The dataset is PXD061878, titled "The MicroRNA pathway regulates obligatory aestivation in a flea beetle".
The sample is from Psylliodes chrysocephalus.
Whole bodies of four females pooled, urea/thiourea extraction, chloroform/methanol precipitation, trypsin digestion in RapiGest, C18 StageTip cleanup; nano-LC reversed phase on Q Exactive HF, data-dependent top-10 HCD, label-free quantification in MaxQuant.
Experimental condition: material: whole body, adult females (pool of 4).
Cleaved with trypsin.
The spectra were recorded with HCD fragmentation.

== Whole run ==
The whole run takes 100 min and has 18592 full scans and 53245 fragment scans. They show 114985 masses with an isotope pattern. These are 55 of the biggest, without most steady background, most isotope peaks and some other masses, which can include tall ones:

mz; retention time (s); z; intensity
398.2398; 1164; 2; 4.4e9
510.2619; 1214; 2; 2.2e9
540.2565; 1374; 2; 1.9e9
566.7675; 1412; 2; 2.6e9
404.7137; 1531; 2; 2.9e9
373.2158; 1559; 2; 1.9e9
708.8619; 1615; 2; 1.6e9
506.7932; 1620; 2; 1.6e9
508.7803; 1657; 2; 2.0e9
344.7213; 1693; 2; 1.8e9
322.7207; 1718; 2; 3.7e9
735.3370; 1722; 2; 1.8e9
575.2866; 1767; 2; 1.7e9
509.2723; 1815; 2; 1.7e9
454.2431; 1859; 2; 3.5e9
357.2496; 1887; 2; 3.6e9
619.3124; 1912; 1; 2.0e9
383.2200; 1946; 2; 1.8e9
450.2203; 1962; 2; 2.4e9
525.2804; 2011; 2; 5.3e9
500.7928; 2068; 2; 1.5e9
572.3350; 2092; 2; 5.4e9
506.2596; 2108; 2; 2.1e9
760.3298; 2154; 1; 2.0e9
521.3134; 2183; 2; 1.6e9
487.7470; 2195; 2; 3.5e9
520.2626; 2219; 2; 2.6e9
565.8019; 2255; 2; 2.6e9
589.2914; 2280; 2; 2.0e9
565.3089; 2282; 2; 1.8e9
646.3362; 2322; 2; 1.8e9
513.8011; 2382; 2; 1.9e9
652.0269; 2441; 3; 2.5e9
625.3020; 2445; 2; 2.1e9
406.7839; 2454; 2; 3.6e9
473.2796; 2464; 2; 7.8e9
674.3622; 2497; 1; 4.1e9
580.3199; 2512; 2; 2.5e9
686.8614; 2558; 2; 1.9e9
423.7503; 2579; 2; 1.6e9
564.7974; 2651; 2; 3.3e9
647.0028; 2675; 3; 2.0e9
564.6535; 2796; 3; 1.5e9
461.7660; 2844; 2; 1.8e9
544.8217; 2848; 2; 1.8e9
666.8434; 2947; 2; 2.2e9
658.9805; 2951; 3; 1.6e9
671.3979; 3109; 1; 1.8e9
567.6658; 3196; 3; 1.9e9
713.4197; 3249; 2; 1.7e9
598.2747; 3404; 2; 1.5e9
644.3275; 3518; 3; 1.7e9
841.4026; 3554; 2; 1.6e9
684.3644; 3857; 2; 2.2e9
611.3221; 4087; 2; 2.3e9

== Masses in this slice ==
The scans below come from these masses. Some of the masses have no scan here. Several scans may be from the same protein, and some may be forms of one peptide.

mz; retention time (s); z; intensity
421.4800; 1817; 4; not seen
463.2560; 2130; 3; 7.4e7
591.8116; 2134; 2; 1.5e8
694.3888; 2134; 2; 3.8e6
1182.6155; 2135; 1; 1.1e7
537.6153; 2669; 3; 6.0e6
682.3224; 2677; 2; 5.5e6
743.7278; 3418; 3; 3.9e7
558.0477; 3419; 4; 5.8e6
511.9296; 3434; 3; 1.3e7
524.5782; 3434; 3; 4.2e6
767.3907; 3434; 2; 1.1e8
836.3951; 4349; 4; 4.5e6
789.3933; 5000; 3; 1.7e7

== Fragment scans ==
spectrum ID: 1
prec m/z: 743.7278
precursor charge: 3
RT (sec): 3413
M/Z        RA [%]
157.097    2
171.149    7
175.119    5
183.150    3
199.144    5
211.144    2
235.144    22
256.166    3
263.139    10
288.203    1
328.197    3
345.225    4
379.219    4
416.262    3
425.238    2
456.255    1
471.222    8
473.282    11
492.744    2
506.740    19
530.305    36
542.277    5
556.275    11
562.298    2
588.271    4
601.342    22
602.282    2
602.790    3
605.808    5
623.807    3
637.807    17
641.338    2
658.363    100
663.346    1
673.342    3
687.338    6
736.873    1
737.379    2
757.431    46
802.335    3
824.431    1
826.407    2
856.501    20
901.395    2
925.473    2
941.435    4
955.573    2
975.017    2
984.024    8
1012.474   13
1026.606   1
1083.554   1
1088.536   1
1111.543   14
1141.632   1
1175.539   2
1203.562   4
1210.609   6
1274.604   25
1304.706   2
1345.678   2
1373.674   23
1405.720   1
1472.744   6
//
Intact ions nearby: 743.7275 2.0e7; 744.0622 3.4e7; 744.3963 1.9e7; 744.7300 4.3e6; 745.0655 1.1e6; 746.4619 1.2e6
Peak assignments: 175.119 is y1; 288.203 is y2; 345.225 is y3; 416.262 is y4; 530.305 is y6; 601.342 is y7; 658.363 is y8; 757.431 is y9; 379.219 is y9²⁺; 856.501 is y10; 955.573 is y11; 1026.606 is y12; 1141.632 is y13; 1304.706 is y14; 984.024 is y20²⁺; 263.139 is b2; 824.431 is b7; 925.473 is b8; 1088.536 is b9; 1203.562 is b10; 602.282 is b10²⁺; 1274.604 is b11; 637.807 is b11²⁺; 1373.674 is b12; 687.338 is b12²⁺; 1472.744 is b13; 736.873 is b13²⁺; 328.197 is y3-NH3; 456.255 is y5-NH3; 641.338 is y8-NH3; 975.017 is y20-H2O²⁺; 235.144 is a2; 1345.678 is a12; 157.097 is VG internal; 171.149 is VV-CO internal; 183.150 is PI-CO internal; 199.144 is VV internal; 211.144 is PI internal; 256.166 is VVG internal; 425.238 is PIVD internal; 562.298 is PIVDH internal; 663.346 is PIVDHT internal; 737.379 is b13²⁺ iso1
Ranking:
* VYPIVDHTYDAVVVGAGGAGLR [0.99]

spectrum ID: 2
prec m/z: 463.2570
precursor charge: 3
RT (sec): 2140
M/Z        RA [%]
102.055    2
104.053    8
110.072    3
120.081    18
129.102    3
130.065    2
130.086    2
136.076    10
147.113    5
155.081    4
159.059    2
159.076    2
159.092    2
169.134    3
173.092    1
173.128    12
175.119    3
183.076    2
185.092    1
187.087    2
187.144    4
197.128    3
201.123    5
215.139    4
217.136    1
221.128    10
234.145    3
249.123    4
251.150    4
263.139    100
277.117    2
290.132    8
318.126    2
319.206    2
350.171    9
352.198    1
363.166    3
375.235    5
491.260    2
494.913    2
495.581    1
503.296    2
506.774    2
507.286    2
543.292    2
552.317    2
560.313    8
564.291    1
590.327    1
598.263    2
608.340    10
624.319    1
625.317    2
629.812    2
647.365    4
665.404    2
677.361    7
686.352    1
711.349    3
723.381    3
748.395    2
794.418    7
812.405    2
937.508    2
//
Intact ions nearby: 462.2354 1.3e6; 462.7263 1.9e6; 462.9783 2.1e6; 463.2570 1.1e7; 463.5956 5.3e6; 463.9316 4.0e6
Peak assignments: 175.119 is y1; 375.235 is y3; 503.296 is y4; 560.313 is y5; 723.381 is y6; 937.508 is y8; 201.123 is b2; 552.317 is b5; 665.404 is b6; 543.292 is y5-NH3; 173.128 is a2; 110.072 is imm. H; 136.076 is imm. Y
Ranking:
* SLLHTLYGQSLR [0.90]

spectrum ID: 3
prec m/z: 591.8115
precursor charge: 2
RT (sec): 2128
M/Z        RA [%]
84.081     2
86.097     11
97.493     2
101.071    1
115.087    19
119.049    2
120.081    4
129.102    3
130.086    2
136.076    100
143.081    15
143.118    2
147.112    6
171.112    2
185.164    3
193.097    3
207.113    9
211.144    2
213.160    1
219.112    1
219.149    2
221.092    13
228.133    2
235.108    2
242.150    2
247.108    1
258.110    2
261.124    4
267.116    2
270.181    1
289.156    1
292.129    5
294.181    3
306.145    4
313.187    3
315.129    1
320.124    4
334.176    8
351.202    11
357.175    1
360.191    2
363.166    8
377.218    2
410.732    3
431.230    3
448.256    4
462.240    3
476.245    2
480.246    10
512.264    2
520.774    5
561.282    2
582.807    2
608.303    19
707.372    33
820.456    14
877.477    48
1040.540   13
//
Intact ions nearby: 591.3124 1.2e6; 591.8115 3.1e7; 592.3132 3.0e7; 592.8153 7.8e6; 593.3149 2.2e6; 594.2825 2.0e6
Peak assignments: 147.112 is y1; 294.181 is y2; 351.202 is y3; 480.246 is y4; 608.303 is y5; 707.372 is y6; 820.456 is y7; 410.732 is y7²⁺; 877.477 is y8; 1040.540 is y9; 520.774 is y9²⁺; 143.081 is b2; 306.145 is b3; 363.166 is b4; 476.245 is b5; 129.102 is y1-H2O; 130.086 is y1-NH3; 334.176 is y3-NH3; 512.264 is y9-NH3²⁺; 115.087 is a2; 448.256 is a5; 582.807 is prec-H2O²⁺; 143.118 is GL-CO internal; 171.112 is GL internal; 185.164 is LV-CO internal; 193.097 is YG-CO internal; 207.113 is AY-CO internal; 213.160 is LV internal; 221.092 is YG internal; 228.133 is VQ internal; 235.108 is AY internal; 258.110 is QE internal; 270.181 is GLV internal; 292.129 is AYG internal; 315.129 is QEG internal; 357.175 is VQE internal; 84.081 is imm. K-NH3; 86.097 is imm. L/I; 101.071 is imm. Q; 120.081 is imm. F; 136.076 is imm. Y
Ranking:
* AAYGLVQEGFK [0.99]

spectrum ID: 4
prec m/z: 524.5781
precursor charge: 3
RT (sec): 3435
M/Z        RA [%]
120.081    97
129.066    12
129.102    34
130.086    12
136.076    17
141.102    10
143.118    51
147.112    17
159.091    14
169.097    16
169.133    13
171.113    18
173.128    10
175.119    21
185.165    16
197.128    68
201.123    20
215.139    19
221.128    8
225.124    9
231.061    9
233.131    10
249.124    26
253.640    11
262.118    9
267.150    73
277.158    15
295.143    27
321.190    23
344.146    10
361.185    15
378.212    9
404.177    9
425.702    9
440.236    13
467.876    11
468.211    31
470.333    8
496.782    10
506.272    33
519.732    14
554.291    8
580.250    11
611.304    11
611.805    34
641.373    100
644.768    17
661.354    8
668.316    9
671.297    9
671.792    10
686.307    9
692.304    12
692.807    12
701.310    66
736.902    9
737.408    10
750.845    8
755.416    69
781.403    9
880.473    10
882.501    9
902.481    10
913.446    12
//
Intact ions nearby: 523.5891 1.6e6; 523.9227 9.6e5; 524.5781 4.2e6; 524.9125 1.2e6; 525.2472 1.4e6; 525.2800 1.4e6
Peak assignments: 175.119 is y1; 506.272 is y4; 253.640 is y4²⁺; 580.250 is y10²⁺; 644.768 is y11²⁺; 701.310 is y12²⁺; 467.876 is y12³⁺; 750.845 is y13²⁺; 171.113 is b2; 692.304 is y12-H2O²⁺; 143.118 is a2; 120.081 is imm. F; 692.807 is y12-H2O²⁺ iso1
Ranking:
* AVIELENAGMPFSR, carrying a calcium ion in place of two protons (+37.947 Da) at an undetermined site [0.40]

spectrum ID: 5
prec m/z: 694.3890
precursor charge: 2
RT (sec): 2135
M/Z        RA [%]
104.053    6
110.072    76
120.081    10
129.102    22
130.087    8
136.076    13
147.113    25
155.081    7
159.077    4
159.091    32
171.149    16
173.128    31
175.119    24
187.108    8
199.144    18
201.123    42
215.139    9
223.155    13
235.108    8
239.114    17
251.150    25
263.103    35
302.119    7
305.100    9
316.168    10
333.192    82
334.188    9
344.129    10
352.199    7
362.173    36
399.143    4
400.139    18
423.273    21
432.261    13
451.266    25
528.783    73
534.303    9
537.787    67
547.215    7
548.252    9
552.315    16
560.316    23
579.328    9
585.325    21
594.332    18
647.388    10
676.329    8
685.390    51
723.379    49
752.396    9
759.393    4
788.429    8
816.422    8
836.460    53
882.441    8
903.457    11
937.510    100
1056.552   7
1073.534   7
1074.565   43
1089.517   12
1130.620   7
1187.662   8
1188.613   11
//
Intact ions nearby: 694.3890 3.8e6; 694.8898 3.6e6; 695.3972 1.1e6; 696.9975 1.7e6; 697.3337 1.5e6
The same neutral mass as scan 2, at another charge and at about the same time. Recurring here: that scan's b2, b5, y1, y5, y6 and y8.
Peak assignments: 175.119 is y1; 560.316 is y5; 723.379 is y6; 836.460 is y7; 937.510 is y8; 1074.565 is y9; 537.787 is y9²⁺; 1187.662 is y10; 594.332 is y10²⁺; 201.123 is b2; 451.266 is b4; 552.315 is b5; 1056.552 is y9-H2O; 528.783 is y9-H2O²⁺; 585.325 is y10-H2O²⁺; 534.303 is b5-H2O; 647.388 is b6-H2O; 173.128 is a2; 423.273 is a4; 685.390 is prec-H2O²⁺; 215.139 is TL internal; 223.155 is LH-CO internal; 239.114 is HT internal; 251.150 is LH internal; 334.188 is LHT-H2O internal; 352.199 is LHT internal; 110.072 is imm. H; 136.076 is imm. Y
Ranking:
* SLLHTLYGQSLR [0.99]

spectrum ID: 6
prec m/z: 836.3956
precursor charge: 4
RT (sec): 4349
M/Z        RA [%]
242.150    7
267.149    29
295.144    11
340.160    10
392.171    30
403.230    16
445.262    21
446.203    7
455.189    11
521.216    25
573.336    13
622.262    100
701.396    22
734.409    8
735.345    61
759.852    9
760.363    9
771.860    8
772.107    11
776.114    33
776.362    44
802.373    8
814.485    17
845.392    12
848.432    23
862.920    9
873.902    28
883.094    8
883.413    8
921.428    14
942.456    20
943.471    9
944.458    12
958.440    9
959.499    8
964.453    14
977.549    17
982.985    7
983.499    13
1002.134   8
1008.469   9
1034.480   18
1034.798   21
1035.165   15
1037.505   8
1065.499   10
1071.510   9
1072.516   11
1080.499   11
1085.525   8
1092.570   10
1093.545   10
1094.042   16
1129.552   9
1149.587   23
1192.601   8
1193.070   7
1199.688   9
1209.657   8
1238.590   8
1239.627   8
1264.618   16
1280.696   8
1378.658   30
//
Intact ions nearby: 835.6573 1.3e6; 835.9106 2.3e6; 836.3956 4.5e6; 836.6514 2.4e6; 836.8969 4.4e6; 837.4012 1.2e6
Peak assignments: no ion series assigned
Ranking: none found

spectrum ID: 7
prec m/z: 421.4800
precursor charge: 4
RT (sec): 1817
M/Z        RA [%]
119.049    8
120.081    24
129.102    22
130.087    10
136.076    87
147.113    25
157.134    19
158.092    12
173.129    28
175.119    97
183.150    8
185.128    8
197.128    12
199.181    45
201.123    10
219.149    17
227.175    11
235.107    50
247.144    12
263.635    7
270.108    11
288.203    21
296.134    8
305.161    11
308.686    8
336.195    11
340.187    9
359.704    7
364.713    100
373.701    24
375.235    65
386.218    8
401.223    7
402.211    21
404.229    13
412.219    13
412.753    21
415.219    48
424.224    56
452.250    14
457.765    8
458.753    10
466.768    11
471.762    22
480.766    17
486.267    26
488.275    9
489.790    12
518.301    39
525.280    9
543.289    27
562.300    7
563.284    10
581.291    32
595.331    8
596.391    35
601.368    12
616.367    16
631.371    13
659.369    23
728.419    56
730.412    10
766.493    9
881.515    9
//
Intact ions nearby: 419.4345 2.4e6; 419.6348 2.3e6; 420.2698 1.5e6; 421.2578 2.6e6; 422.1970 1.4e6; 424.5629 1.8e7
Peak assignments: 175.119 is y1; 288.203 is y2; 375.235 is y3; 296.134 is b3; 373.701 is b7²⁺; 424.224 is b8²⁺; 480.766 is b9²⁺; 562.300 is b10²⁺; 158.092 is y1-NH3; 486.267 is y4-NH3; 543.289 is y5-NH3; 415.219 is b8-H2O²⁺; 471.762 is b9-H2O²⁺; 136.076 is imm. Y
Ranking:
* TGHSLLHTLYGQSLR [0.99]

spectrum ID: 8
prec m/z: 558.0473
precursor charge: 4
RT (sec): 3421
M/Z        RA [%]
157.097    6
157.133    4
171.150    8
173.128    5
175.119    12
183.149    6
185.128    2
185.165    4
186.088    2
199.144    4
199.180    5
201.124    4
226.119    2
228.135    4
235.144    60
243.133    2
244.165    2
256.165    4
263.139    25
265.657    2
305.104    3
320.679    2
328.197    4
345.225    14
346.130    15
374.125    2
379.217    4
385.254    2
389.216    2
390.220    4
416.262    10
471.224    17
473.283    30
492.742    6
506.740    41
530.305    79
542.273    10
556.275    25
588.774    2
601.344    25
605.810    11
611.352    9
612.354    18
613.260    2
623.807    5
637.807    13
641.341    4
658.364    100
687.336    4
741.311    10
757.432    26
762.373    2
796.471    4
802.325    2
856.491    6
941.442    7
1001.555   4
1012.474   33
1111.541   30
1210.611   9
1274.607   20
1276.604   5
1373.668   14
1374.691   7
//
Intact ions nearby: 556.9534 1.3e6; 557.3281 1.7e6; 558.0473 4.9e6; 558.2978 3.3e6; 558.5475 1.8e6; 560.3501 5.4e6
Same neutral mass as scan 1, at another charge and at about the same time. Shared peaks include scan 1's y1, y3, y4, y6, y7, y8, y9 and y9²⁺.
Peak assignments: 175.119 is y1; 345.225 is y3; 416.262 is y4; 530.305 is y6; 265.657 is y6²⁺; 601.344 is y7; 658.364 is y8; 757.432 is y9; 379.217 is y9²⁺; 263.139 is b2; 1274.607 is b11; 637.807 is b11²⁺; 1373.668 is b12; 687.336 is b12²⁺; 328.197 is y3-NH3; 641.341 is y8-NH3; 235.144 is a2; 157.097 is VG internal; 171.150 is VV-CO internal; 186.088 is GAG internal; 199.144 is VV internal; 228.135 is VGA internal; 256.165 is VVG internal
Ranking:
* VYPIVDHTYDAVVVGAGGAGLR [0.99]

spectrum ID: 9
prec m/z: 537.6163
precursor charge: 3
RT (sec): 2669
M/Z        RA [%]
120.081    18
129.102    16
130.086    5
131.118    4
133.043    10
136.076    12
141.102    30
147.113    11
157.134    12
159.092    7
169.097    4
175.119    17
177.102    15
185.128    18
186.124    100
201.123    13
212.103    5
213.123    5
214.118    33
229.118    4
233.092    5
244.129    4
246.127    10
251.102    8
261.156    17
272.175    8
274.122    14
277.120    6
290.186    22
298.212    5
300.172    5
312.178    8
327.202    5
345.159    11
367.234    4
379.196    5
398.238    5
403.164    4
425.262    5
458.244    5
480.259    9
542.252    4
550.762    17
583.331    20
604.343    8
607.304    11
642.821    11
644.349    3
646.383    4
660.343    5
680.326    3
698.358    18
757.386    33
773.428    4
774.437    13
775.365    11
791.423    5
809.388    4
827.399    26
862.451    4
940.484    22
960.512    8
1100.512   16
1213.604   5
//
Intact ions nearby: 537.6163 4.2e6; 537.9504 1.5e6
Peak assignments: 175.119 is y1; 312.178 is y2; 425.262 is y3; 583.331 is y5; 698.358 is y6; 827.399 is y7; 940.484 is y8; 1100.512 is y9; 550.762 is y9²⁺; 1213.604 is y10; 607.304 is y10²⁺; 642.821 is y11²⁺; 214.118 is b2; 327.202 is b3; 398.238 is b4; 809.388 is y7-H2O; 542.252 is y9-NH3²⁺; 186.124 is a2; 157.134 is IA-CO internal; 185.128 is IA internal; 246.127 is LC[Carbamidomethyl]-CO internal; 274.122 is LC[Carbamidomethyl] internal; 298.212 is IAL internal; 345.159 is ALC[Carbamidomethyl] internal; 403.164 is C[Carbamidomethyl]LE internal; 458.244 is IALC[Carbamidomethyl] internal; 133.043 is imm. C(cam)
Ranking:
* [Carbamidomethyl]-GVIALC[Carbamidomethyl]LEDGTLHR [0.70]

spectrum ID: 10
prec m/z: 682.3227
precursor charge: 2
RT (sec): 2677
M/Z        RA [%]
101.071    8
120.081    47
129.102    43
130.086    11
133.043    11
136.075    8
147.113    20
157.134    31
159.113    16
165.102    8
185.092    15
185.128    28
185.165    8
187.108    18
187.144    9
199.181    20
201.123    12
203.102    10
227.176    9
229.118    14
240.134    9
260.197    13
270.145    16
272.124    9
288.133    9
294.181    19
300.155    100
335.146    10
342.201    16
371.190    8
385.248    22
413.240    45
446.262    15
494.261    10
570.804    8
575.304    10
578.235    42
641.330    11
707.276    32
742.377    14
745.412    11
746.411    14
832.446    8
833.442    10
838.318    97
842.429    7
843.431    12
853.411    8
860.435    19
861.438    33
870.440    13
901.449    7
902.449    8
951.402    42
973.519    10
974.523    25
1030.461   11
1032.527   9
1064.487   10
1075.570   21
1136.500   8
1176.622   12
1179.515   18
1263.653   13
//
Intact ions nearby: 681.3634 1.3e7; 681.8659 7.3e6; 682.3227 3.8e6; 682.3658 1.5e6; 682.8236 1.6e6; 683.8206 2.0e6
Peak assignments: 335.146 is y2; 578.235 is y5; 707.276 is y6; 838.318 is y7; 951.402 is y8; 1064.487 is y9; 1179.515 is y10; 185.128 is b2; 300.155 is b3; 413.240 is b4; 843.431 is b8; 157.134 is a2; 385.248 is a4; 342.201 is LDL internal; 133.043 is imm. C(cam)
Ranking:
* ALDLIMEGGEC[Carbamidomethyl]R [0.99]

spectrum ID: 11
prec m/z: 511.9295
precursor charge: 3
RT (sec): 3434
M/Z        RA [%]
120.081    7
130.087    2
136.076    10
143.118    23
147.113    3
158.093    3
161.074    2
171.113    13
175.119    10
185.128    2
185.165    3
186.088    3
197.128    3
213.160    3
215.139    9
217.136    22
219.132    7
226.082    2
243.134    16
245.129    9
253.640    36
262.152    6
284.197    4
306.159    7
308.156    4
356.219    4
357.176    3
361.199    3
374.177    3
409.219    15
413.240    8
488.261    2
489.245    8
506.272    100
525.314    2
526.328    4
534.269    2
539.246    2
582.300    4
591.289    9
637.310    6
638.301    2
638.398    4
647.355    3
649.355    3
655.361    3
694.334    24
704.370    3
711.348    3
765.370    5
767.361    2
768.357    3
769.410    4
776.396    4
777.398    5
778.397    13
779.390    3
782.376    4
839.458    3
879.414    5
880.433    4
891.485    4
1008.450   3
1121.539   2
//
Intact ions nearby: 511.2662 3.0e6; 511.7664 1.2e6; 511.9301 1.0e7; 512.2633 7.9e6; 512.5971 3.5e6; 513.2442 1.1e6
Peak assignments: 175.119 is y1; 262.152 is y2; 409.219 is y3; 506.272 is y4; 253.640 is y4²⁺; 637.310 is y5; 694.334 is y6; 765.370 is y7; 879.414 is y8; 1008.450 is y9; 1121.539 is y10; 171.113 is b2; 284.197 is b3; 413.240 is b4; 526.328 is b5; 655.361 is b6; 769.410 is b7; 158.093 is y1-NH3; 488.261 is y4-H2O; 489.245 is y4-NH3; 880.433 is b9-NH3; 143.118 is a2; 185.165 is VI-CO internal; 186.088 is NA internal; 213.160 is VI internal; 215.139 is IE-CO internal; 243.134 is IE internal; 245.129 is PF internal; 356.219 is IEL internal; 357.176 is LEN internal; 120.081 is imm. F
Ranking:
* AVIELENAGMPFSR [0.99]
Apparently also in the isolation window: MLELLDMR [z=2] - 306.159 is y2; 374.177 is b3; 534.269 is y4; 647.355 is y5; 776.396 is y6

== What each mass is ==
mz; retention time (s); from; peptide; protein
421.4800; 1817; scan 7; TGHSLLHTLYGQSLR; Succinate dehydrogenase [ubiquinone] flavoprotein subunit, mitochondrial (A0A9P0CTY8)
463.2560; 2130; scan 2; SLLHTLYGQSLR; Succinate dehydrogenase [ubiquinone] flavoprotein subunit, mitochondrial (A0A9P0CTY8)
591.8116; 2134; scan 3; AAYGLVQEGFK; Succinate dehydrogenase [ubiquinone] flavoprotein subunit, mitochondrial (A0A9P0CTY8)
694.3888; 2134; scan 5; SLLHTLYGQSLR; Succinate dehydrogenase [ubiquinone] flavoprotein subunit, mitochondrial (A0A9P0CTY8)
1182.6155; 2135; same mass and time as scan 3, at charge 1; AAYGLVQEGFK; Succinate dehydrogenase [ubiquinone] flavoprotein subunit, mitochondrial (A0A9P0CTY8)
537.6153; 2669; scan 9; [Carbamidomethyl]-GVIALC[Carbamidomethyl]LEDGTLHR (uncertain); Succinate dehydrogenase [ubiquinone] flavoprotein subunit, mitochondrial (A0A9P0CTY8), if the peptide is right
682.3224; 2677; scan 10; ALDLIMEGGEC[Carbamidomethyl]R; Succinate dehydrogenase [ubiquinone] flavoprotein subunit, mitochondrial (A0A9P0CTY8)
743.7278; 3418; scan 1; VYPIVDHTYDAVVVGAGGAGLR; Succinate dehydrogenase [ubiquinone] flavoprotein subunit, mitochondrial (A0A9P0CTY8)
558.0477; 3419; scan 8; VYPIVDHTYDAVVVGAGGAGLR; Succinate dehydrogenase [ubiquinone] flavoprotein subunit, mitochondrial (A0A9P0CTY8)
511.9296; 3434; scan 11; AVIELENAGMPFSR; Succinate dehydrogenase [ubiquinone] flavoprotein subunit, mitochondrial (A0A9P0CTY8)
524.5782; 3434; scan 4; AVIELENAGMPFSR and a calcium ion in place of two protons (+37.947 Da), position not fixed by the fragments (only a guess); Succinate dehydrogenase [ubiquinone] flavoprotein subunit, mitochondrial (A0A9P0CTY8), if the peptide is right
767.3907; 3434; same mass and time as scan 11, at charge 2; AVIELENAGMPFSR; Succinate dehydrogenase [ubiquinone] flavoprotein subunit, mitochondrial (A0A9P0CTY8)
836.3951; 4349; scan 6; unknown; -
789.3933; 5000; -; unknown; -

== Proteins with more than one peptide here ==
- Scans 1, 2, 3, 5, 7, 8, 10 and 11: 6 peptides of Succinate dehydrogenase [ubiquinone] flavoprotein subunit, mitochondrial (PSYICH_LOCUS6849, A0A9P0CTY8). These scans cover residues 52-84, 147-160, 194-208 and 219-230 of its 662 residues. Scans 4 and 9 may belong here too.